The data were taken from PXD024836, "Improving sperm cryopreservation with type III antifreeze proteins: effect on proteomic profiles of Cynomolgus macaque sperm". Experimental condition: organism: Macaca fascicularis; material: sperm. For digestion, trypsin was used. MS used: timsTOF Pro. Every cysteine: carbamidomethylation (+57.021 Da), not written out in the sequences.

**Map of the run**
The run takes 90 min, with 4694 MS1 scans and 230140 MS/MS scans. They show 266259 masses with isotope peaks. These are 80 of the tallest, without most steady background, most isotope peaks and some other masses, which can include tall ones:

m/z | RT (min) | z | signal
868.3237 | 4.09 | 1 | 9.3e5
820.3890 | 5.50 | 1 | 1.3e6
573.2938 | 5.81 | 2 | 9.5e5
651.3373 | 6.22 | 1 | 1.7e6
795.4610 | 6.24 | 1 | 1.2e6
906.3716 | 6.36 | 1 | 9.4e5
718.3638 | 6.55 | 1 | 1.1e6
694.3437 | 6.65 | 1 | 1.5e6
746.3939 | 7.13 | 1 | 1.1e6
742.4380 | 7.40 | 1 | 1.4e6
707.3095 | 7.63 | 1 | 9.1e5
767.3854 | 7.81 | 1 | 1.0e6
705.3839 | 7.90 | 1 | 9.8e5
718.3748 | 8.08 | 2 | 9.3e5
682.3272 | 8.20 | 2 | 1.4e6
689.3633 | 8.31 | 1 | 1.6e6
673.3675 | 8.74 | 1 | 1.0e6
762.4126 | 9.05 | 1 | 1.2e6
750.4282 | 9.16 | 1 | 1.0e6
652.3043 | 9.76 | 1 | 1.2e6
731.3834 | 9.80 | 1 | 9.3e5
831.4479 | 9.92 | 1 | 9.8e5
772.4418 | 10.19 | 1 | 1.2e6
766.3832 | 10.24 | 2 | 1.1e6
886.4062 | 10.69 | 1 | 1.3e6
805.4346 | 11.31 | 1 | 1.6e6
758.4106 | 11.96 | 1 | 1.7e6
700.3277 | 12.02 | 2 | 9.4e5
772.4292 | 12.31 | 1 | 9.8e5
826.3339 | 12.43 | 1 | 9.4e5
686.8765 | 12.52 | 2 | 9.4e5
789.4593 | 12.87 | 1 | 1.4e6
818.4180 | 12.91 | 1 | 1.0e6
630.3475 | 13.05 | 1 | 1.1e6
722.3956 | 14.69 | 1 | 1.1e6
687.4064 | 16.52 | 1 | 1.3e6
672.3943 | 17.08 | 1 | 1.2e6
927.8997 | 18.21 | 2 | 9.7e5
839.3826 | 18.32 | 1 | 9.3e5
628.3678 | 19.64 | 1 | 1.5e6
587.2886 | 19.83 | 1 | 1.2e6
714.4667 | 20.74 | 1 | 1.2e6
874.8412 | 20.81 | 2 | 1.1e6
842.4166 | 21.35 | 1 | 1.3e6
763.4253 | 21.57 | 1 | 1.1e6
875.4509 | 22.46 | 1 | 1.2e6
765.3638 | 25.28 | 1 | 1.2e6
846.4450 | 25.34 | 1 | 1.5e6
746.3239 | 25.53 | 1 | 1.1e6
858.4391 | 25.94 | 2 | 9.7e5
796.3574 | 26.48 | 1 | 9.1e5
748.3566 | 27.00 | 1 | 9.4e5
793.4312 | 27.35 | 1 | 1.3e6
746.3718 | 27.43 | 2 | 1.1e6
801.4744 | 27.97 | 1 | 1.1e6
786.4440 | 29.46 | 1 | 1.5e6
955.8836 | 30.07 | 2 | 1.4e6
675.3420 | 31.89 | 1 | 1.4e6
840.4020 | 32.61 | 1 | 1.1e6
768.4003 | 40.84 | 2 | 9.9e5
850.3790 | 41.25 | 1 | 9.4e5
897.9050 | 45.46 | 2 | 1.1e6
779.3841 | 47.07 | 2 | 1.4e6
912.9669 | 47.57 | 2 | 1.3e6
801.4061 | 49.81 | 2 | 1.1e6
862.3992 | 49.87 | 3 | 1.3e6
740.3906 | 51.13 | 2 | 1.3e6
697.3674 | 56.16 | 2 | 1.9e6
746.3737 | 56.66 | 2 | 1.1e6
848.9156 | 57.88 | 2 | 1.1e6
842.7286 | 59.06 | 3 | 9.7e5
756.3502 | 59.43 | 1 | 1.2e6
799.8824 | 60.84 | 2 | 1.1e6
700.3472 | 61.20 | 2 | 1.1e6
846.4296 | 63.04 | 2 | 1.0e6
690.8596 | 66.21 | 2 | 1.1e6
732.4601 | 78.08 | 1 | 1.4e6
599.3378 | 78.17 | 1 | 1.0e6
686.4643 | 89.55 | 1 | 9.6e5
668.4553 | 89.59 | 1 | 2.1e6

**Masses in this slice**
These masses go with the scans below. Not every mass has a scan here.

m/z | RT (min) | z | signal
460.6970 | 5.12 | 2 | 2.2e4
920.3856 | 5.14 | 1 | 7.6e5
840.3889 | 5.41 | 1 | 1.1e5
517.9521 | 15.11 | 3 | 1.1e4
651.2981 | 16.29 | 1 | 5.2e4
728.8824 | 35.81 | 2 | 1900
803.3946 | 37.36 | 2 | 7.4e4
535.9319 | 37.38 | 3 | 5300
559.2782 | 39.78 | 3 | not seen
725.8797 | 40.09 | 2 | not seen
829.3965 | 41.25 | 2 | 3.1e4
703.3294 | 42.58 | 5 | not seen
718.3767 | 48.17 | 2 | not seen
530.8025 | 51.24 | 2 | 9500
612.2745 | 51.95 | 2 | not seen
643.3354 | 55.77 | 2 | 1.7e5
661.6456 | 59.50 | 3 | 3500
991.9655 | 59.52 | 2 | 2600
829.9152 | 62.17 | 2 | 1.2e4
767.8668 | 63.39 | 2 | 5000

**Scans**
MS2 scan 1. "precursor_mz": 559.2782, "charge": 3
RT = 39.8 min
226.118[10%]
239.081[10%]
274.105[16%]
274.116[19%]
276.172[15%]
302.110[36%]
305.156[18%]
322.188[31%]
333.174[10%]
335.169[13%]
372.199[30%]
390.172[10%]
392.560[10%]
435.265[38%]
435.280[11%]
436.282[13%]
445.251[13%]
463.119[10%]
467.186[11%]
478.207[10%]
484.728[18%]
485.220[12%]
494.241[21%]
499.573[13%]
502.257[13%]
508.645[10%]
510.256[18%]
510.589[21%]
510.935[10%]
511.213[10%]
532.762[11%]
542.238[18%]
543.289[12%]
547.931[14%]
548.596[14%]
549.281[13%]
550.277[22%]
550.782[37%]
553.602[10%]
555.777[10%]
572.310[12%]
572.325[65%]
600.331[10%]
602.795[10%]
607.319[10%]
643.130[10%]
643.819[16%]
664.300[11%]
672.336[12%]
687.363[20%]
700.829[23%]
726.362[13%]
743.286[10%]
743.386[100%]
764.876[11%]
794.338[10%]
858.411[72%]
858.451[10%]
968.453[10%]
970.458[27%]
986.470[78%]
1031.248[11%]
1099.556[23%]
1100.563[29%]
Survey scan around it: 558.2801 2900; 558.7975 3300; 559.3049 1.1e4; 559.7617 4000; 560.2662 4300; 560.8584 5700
Peak identities:
322.19 → y2 +FR
435.27 → y3 +L
572.33 → y4 +H
743.39 → y6 +GN
372.20 → y6(2+)
858.41 → y7 +D
986.47 → y8 +Q
1099.56 → y9 +L
550.28 → y9(2+)
700.83 → y11(2+) +DW
764.88 → y12(2+) +K
510.26 → y12(3+)
276.17 → b2 +FK
305.16 → y2-17
335.17 → y5-17(2+)
726.36 → y6-17
968.45 → y8-18
484.73 → y8-18(2+)
485.22 → y8-17(2+)
672.34 → b5-18
553.60 → prec-17(3+)
274.12 → DW-28 internal
302.11 → DW internal
543.29 → KDWL internal
510.59 → y12(3+) 13C
1100.56 → y9 13C
Assignment: FKDWLQDGNHLFR (0.99)

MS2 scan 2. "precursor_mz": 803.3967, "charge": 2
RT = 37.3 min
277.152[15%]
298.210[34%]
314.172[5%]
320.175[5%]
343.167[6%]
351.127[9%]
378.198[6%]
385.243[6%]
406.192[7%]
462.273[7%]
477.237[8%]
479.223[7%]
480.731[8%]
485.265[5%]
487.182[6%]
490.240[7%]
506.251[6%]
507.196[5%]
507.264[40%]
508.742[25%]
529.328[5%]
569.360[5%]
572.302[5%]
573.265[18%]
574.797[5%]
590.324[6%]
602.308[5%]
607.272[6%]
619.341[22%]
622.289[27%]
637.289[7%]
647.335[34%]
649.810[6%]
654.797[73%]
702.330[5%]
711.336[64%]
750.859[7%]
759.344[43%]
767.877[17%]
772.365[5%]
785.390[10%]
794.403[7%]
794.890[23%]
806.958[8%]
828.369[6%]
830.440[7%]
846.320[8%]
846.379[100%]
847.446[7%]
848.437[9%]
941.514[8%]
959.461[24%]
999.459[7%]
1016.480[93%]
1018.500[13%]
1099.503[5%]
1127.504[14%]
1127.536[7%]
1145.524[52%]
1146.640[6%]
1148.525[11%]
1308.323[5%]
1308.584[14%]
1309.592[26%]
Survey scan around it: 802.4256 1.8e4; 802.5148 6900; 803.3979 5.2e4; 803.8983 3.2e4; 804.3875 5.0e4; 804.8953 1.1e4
Peak identities:
507.26 → y4
622.29 → y5 +D
759.34 → y6 +H
846.38 → y7 +S
959.46 → y8 +I
1016.48 → y9 +G
508.74 → y9(2+)
1145.52 → y10 +E
573.27 → y10(2+)
1308.58 → y11 +Y
654.80 → y11(2+)
711.34 → y12(2+) +L
767.88 → y13(2+) +L
298.21 → b3 +ALL
647.34 → b6 +YEG
847.45 → b8 +IS
343.17 → y3-17
490.24 → y4-17
828.37 → y7-18
999.46 → y9-17
1127.50 → y10-18
702.33 → y12-18(2+)
572.30 → b5-18
619.34 → a6
794.89 → prec-17(2+)
277.15 → LY internal
406.19 → LYE internal
Assignment: ALLYEGISHDFQGR (0.99)

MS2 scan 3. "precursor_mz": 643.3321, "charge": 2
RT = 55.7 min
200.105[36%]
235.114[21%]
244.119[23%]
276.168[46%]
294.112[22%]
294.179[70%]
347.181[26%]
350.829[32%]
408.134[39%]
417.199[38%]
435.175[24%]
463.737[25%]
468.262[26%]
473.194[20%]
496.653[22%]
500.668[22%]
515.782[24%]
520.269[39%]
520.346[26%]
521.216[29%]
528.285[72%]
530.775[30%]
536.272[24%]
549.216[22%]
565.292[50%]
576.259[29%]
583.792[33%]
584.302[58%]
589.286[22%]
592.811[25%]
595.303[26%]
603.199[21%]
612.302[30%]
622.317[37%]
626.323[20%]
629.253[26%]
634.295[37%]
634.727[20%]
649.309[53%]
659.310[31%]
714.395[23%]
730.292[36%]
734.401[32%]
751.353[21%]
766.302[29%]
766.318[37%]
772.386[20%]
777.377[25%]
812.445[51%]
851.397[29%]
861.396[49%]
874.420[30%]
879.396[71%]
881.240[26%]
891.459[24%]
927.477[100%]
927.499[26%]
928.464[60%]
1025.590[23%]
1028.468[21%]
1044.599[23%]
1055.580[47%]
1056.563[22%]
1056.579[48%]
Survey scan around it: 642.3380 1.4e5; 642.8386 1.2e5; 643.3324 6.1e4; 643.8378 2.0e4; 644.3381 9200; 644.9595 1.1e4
Peak identities:
294.18 → y2 +FK
520.35 → y4 +IL
812.45 → y6 +YE
927.48 → y7 +D
1055.58 → y8 +K
528.29 → y8(2+)
592.81 → y9(2+) +E
766.32 → b6
879.40 → b7 +I
276.17 → y2-18
583.79 → y9-18(2+)
584.30 → y9-17(2+)
861.40 → b7-18
408.13 → DYE internal
521.22 → DYEI internal
1056.58 → y8 13C
Assignment: TEKDYEILFK (0.99)

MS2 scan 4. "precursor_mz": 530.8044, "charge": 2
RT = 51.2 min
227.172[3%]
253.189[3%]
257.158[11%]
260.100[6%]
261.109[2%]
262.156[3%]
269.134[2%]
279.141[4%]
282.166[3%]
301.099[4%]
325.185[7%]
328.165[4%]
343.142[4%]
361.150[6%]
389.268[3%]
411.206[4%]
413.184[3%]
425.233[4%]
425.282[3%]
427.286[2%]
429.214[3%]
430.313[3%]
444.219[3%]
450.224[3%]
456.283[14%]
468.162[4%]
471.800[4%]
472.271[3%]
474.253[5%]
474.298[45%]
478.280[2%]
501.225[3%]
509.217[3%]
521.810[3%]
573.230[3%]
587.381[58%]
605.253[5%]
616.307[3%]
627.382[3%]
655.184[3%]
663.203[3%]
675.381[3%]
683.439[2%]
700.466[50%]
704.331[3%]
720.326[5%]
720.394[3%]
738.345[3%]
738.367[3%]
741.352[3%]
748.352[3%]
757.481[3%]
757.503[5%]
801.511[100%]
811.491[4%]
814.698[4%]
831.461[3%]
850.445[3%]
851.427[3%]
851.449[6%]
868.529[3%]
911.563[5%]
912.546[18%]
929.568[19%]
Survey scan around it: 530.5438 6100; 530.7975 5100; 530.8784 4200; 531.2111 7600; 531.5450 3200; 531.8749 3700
Peak identities:
474.30 → y4
587.38 → y5 +L
700.47 → y6 +L
801.51 → y7 +T
929.57 → y8 +Q
260.10 → b2 +MQ
361.15 → b3 +T
257.16 → y2-17
683.44 → y6-17
911.56 → y8-18
912.55 → y8-17
456.28 → y8-18(2+)
343.14 → b3-18
227.17 → LL internal
427.29 → LLSL internal
Assignment: MQTLLSLVR (0.99)

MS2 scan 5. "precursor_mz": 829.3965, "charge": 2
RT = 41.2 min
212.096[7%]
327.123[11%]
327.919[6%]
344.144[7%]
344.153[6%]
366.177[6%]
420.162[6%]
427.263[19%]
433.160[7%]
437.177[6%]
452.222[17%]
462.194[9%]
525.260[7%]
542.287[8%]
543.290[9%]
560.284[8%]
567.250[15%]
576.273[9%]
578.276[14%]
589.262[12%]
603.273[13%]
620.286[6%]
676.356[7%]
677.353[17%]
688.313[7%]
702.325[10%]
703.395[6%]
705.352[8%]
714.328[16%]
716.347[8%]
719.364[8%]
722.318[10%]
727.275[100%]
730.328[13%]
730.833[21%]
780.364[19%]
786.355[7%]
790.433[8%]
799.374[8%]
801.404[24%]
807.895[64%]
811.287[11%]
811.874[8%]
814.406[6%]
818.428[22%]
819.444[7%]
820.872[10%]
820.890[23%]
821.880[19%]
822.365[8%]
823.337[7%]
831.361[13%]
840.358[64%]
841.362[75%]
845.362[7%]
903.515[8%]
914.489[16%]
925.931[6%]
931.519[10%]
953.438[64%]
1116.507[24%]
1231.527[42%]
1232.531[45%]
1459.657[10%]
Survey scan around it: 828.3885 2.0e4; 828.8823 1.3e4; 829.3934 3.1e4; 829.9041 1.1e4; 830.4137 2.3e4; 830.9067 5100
Peak identities:
452.22 → y3 +YNR
567.25 → y4 +D
727.28 → y5 +C
840.36 → y6 +L
953.44 → y7 +L
1116.51 → y8 +Y
1231.53 → y9 +D
1459.66 → y11 +GK(carb)
730.33 → y11(2+)
427.26 → b4
542.29 → b5 +D
705.35 → b6 +Y
818.43 → b7 +L
931.52 → b8 +L
823.34 → y6-17
525.26 → b5-17
688.31 → b6-17
801.40 → b7-17
914.49 → b8-17
677.35 → a6
790.43 → a7
903.52 → a8
820.89 → prec-17(2+)
344.15 → GK(carb)D internal
730.83 → y11(2+) 13C
1232.53 → y9 13C
Assignment: VVGK(carb)DYLLCDYNR (0.90)

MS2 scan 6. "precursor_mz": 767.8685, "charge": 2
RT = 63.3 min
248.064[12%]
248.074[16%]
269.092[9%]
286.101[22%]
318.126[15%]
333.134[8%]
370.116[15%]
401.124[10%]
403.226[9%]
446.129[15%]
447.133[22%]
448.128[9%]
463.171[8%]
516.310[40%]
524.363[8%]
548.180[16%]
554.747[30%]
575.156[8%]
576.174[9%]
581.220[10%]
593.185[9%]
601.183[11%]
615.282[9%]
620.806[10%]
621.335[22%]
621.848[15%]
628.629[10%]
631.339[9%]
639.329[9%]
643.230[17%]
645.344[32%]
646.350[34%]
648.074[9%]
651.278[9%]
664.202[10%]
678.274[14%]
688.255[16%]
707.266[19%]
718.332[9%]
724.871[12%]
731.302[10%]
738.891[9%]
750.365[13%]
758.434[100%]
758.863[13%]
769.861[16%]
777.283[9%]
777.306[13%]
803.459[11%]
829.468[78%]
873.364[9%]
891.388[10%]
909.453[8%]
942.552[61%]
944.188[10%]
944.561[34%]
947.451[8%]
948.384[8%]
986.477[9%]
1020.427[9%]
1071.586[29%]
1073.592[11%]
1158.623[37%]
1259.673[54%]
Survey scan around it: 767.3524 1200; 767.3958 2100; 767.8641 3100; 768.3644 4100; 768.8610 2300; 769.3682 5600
Peak identities:
403.23 → y3 +IDR
516.31 → y4 +L
645.34 → y5 +E
758.43 → y6 +L
829.47 → y7 +A
942.55 → y8 +L
1071.59 → y9 +E
1158.62 → y10 +S
1259.67 → y11 +T
593.19 → b5
777.31 → b7 +LA
621.34 → y11-18(2+)
446.13 → b4-18
688.26 → b6-18
248.06 → a2
758.86 → prec-18(2+)
318.13 → TSE internal
Assignment: DCTSELALELIDR (0.99)

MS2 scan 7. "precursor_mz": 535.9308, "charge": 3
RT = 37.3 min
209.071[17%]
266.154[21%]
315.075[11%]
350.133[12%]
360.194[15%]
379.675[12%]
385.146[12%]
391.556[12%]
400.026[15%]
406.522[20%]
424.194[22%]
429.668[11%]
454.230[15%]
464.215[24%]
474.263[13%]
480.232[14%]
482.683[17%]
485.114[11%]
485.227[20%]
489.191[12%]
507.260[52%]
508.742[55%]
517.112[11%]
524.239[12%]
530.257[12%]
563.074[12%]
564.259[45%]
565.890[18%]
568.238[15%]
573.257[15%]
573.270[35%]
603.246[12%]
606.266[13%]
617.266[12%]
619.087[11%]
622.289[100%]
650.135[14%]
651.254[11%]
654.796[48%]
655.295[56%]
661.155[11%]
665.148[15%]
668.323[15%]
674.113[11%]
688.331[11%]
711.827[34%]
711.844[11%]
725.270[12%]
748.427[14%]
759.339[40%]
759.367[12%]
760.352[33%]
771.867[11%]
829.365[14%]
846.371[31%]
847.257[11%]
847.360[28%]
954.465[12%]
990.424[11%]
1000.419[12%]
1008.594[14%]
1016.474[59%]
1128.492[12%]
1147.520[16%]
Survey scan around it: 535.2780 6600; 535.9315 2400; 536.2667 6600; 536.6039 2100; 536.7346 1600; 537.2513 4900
Same neutral mass as scan 2, at another charge and at about the same time. The peaks in common include that scan's y4, y5, y6, y7, y9, y9(2+), y10(2+) and y11(2+).
Peak identities:
360.19 → y3 +QGR
507.26 → y4 +F
622.29 → y5 +D
759.34 → y6 +H
846.37 → y7 +S
480.23 → y8(2+) +I
1016.47 → y9 +G
508.74 → y9(2+)
573.27 → y10(2+) +E
654.80 → y11(2+) +Y
829.37 → y7-17
1128.49 → y10-17
564.26 → y10-18(2+)
759.37 → y13-17(2+)
530.26 → prec-17(3+)
350.13 → YEG internal
655.30 → y11(2+) 13C
Assignment: ALLYEGISHDFQGR (0.99)

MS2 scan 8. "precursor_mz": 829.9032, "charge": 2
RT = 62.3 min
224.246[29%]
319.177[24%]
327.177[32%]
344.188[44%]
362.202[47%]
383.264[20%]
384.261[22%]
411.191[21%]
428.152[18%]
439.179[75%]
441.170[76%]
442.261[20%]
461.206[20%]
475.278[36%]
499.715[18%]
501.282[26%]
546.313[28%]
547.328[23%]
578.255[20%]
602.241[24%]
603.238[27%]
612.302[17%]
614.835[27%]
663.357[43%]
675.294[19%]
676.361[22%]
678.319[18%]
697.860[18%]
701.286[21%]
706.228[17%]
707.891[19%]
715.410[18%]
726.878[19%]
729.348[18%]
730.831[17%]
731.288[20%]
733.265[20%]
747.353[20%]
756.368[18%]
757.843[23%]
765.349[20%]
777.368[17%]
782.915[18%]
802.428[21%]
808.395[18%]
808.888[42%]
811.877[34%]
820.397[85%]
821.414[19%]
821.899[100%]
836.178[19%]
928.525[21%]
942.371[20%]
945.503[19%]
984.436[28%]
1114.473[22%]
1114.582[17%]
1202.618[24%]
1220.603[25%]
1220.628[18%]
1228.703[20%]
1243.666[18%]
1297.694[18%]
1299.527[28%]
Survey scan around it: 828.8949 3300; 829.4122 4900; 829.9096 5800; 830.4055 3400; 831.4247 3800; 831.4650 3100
Peak identities: nothing assigned
Assignment: not identified

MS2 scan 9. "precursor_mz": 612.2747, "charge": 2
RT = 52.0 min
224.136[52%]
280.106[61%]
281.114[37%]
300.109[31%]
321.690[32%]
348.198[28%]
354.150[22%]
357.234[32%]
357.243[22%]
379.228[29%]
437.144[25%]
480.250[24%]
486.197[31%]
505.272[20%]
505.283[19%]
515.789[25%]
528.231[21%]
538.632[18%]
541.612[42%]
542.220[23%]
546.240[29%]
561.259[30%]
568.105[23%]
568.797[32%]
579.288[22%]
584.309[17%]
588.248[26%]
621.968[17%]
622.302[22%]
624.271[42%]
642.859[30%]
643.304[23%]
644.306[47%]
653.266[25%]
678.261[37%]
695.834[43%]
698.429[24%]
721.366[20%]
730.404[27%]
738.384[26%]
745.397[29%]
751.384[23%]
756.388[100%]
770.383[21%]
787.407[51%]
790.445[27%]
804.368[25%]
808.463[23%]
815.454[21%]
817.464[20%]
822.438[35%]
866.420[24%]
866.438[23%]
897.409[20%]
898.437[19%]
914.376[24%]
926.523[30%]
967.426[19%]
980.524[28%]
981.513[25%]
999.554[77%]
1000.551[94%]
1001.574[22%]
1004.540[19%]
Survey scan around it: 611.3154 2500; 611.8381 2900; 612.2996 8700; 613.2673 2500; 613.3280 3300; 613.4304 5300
Peak identities: nothing assigned
Assignment: no reliable match

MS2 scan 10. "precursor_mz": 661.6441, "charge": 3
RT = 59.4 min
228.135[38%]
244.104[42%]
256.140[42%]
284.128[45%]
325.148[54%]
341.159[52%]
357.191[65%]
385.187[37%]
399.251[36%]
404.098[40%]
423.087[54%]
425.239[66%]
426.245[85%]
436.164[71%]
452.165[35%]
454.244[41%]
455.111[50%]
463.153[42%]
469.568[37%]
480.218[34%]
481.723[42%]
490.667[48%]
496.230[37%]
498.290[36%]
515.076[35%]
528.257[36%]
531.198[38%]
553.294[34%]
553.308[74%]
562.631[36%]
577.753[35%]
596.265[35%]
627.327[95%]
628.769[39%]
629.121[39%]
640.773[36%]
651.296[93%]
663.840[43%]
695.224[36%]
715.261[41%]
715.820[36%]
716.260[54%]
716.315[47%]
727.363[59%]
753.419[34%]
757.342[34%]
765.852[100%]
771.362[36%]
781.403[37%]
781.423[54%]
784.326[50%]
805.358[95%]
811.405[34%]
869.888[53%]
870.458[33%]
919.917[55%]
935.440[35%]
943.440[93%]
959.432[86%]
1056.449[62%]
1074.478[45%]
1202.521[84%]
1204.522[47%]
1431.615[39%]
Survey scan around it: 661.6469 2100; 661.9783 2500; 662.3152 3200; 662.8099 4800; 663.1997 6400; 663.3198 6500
Peak identities:
805.36 → y6
959.43 → y8 +PG
480.22 → y8(2+)
1202.52 → y10 +EN
651.30 → y11(2+) +V
715.82 → y12(2+) +E
943.44 → y16(2+)
341.16 → b3 +PWG
454.24 → b4 +I
553.31 → b5 +V
781.42 → b7 +EV
1056.45 → y9-17
256.14 → a2
426.25 → a4
357.19 → WGI internal
452.17 → PGHC internal
716.32 → y12(2+) 13C
Assignment: PWGIVEVENPGHCDFVK (0.99)

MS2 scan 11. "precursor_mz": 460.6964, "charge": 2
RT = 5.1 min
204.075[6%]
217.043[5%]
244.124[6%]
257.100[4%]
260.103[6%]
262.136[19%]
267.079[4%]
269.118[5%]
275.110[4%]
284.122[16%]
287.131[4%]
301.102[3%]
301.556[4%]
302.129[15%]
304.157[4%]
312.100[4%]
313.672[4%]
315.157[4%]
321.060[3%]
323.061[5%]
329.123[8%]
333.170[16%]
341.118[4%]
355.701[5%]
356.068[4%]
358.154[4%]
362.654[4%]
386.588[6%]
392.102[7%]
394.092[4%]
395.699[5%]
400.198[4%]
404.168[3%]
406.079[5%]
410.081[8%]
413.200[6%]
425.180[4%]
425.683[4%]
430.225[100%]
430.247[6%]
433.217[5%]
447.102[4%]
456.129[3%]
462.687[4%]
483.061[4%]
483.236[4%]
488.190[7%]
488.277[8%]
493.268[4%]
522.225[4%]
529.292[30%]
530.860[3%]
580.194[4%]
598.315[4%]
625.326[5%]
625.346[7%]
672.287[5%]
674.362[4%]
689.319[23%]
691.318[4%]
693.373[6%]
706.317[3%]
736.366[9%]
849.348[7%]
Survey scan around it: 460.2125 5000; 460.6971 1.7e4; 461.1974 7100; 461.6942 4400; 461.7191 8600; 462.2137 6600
Peak identities:
262.14 → y2 +DK
333.17 → y3 +A
430.23 → y4 +P
529.29 → y5 +V
689.32 → y6 +C
849.35 → y7 +C
425.18 → y7(2+)
392.10 → b3 +ACC
244.12 → y2-18
315.16 → y3-18
413.20 → y4-17
672.29 → y6-17
204.08 → a2
260.10 → CV internal
284.12 → PAD internal
425.68 → y7(2+) 13C
Assignment: ACCVPADK (0.99)

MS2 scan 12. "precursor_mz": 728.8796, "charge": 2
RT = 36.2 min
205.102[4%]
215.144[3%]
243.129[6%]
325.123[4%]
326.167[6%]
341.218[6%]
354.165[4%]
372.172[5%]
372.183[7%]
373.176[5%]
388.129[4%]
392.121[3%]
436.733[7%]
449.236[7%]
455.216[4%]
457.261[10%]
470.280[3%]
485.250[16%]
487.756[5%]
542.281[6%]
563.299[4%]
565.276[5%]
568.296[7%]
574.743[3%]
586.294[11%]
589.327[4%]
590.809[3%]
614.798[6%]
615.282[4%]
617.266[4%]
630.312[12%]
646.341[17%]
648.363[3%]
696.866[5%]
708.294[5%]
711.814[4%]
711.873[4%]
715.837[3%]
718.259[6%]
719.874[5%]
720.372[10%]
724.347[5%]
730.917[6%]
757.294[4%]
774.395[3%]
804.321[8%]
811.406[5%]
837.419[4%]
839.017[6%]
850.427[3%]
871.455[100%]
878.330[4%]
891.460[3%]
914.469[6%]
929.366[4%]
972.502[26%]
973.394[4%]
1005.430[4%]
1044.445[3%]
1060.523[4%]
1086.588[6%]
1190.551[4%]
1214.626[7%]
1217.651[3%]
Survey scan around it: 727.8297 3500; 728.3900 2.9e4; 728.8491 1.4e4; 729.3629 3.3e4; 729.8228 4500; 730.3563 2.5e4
Peak identities:
589.33 → y5
646.34 → y6 +G
774.40 → y7 +Q
871.46 → y8 +P
972.50 → y9 +T
1214.63 → y11 +EL
243.13 → b2 +EL
372.17 → b3 +E
485.25 → b4 +L
586.29 → b5 +T
811.41 → b7 +PQ
354.17 → b3-18
568.30 → b5-18
850.43 → b8-18
457.26 → a4
719.87 → prec-18(2+)
720.37 → prec-17(2+)
Assignment: ELELTPQGTLAER (0.99)

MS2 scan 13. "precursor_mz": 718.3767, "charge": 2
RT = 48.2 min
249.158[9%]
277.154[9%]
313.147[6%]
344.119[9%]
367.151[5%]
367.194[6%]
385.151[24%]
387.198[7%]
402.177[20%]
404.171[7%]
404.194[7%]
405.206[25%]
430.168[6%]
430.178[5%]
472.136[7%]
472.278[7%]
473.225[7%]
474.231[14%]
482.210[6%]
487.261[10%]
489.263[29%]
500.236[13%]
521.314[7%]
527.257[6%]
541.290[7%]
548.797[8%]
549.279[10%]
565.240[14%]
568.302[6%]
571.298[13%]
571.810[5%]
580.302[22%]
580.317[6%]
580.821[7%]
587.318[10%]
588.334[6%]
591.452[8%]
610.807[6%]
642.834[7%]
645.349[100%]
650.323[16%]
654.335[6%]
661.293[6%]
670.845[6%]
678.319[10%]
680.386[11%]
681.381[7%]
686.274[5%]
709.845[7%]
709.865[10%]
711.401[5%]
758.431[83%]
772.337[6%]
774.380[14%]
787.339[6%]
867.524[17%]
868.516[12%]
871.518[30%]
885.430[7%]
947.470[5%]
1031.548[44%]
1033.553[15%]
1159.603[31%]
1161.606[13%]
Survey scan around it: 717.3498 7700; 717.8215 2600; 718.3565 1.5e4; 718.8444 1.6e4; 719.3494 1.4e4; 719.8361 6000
Peak identities:
489.26 → y4
588.33 → y5 +V
645.35 → y6 +G
758.43 → y7 +L
871.52 → y8 +I
1031.55 → y9 +C
1159.60 → y10 +Q
580.32 → y10(2+)
277.15 → b2 +YL
405.21 → b3 +Q
565.24 → b4 +C
678.32 → b5 +I
571.30 → y5-17
387.20 → b3-18
661.29 → b5-17
774.38 → b6-17
249.16 → a2
709.87 → prec-17(2+)
402.18 → LQC internal
580.82 → y10(2+) 13C
Assignment: YLQCILGVDNIK (0.99)

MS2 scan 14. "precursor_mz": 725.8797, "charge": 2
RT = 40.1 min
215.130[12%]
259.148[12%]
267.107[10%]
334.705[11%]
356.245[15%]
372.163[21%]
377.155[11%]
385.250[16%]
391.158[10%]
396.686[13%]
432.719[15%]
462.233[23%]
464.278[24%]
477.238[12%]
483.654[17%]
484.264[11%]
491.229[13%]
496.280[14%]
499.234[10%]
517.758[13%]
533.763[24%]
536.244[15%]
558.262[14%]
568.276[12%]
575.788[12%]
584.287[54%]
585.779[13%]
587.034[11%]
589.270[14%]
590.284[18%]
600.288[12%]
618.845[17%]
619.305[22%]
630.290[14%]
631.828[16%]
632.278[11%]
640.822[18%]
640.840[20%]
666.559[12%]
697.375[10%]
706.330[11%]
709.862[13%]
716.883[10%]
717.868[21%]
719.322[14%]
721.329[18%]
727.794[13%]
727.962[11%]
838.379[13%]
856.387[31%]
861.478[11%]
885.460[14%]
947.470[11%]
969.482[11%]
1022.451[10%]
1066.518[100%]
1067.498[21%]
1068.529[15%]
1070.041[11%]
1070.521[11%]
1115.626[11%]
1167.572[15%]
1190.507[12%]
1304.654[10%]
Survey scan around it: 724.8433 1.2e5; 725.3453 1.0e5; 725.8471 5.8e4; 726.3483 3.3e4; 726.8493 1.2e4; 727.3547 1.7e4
Peak identities:
462.23 → y3 +WEK
590.28 → y4 +Q
719.32 → y5 +E
856.39 → y6 +H
969.48 → y7 +I
1066.52 → y8 +P
533.76 → y8(2+)
1167.57 → y9 +T
584.29 → y9(2+)
640.84 → y10(2+) +I
697.38 → y11(2+) +I
385.25 → b4
861.48 → b8
1304.65 → b11 +QWE
838.38 → y6-18
575.79 → y9-17(2+)
631.83 → y10-18(2+)
464.28 → b5-18
716.88 → prec-18(2+)
267.11 → HE internal
Assignment: GIITPIHEQWEK (0.99)

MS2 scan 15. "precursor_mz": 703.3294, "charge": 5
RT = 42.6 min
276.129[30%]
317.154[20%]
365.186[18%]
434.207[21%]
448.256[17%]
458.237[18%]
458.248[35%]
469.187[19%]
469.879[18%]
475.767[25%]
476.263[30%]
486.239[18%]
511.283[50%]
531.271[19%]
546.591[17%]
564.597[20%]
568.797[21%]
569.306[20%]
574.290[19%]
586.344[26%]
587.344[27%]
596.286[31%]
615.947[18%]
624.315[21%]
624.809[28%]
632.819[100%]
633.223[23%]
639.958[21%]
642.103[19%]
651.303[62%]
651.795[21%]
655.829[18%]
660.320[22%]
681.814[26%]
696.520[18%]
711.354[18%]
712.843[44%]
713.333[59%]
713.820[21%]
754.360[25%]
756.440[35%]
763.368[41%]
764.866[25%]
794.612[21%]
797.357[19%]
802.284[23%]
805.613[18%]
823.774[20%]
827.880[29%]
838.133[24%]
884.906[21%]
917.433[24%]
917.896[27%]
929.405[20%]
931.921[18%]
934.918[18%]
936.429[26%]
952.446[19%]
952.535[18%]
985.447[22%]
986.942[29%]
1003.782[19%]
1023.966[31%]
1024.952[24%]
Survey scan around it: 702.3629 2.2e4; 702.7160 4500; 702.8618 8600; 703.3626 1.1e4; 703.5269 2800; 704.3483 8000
Peak identities:
458.25 → y3 +PWR
586.34 → y4 +K
756.44 → y6 +AV
475.77 → y8(2+) +GH
511.28 → y9(2+) +A
568.80 → y10(2+) +D
632.82 → y11(2+) +Q
712.84 → y12(2+) +C
763.37 → y13(2+) +T
1023.97 → y18(2+)
276.13 → b2 +FQ
574.29 → b5 +GLQ
711.35 → b6 +H
827.88 → b14(2+)
569.31 → y4-17
624.32 → y11-17(2+)
754.36 → y13-18(2+)
884.91 → b15-17(2+)
934.92 → b16-18(2+)
985.45 → b17-18(2+)
Assignment: FQGLQHLLCTHMSTMTTTCQDAGHAVKPWR (0.90)

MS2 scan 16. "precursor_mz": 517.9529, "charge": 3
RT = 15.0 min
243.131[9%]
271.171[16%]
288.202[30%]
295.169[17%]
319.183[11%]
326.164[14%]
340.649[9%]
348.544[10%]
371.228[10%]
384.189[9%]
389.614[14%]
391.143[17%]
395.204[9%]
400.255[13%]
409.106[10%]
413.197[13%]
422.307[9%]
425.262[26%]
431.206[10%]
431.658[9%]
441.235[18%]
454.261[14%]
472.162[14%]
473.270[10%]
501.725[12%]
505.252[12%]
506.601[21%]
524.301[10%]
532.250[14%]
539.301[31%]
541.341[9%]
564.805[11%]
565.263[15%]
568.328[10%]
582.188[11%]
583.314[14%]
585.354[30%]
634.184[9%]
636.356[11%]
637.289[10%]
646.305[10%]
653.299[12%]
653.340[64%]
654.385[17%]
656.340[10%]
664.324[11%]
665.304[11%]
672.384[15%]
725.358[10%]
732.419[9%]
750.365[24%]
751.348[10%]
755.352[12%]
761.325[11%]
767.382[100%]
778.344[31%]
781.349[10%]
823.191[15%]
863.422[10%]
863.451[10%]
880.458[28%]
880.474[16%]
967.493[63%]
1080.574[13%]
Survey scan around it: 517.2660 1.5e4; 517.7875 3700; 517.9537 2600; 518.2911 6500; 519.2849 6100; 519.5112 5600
Peak identities:
288.20 → y2 +LR
425.26 → y3 +H
539.30 → y4 +N
653.34 → y5 +N
767.38 → y6 +N
384.19 → y6(2+)
880.47 → y7 +L
967.49 → y8 +S
1080.57 → y9 +L
371.23 → b3 +KLE
585.35 → b5 +TL
672.38 → b6 +S
271.17 → y2-17
750.37 → y6-17
863.45 → y7-17
454.26 → b4-18
568.33 → b5-17
654.39 → b6-18
243.13 → LE internal
431.21 → ETLS internal
Assignment: KLETLSLNNNHLR (0.99)

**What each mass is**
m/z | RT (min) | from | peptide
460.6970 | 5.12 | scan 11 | ACCVPADK
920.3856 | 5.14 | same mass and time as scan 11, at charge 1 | ACCVPADK
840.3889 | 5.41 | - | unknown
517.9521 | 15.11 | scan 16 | KLETLSLNNNHLR
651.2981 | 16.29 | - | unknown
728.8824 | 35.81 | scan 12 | ELELTPQGTLAER
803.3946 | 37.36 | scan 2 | ALLYEGISHDFQGR
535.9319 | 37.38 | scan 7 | ALLYEGISHDFQGR
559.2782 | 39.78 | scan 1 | FKDWLQDGNHLFR
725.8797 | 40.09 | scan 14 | GIITPIHEQWEK
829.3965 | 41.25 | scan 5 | VVGK(carb)DYLLCDYNR
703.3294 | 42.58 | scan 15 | FQGLQHLLCTHMSTMTTTCQDAGHAVKPWR
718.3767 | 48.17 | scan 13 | YLQCILGVDNIK
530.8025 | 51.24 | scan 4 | MQTLLSLVR
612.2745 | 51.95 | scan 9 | unknown
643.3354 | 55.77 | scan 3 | TEKDYEILFK
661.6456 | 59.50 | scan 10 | PWGIVEVENPGHCDFVK
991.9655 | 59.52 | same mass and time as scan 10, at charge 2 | PWGIVEVENPGHCDFVK
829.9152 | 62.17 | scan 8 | unknown
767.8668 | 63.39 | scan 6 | DCTSELALELIDR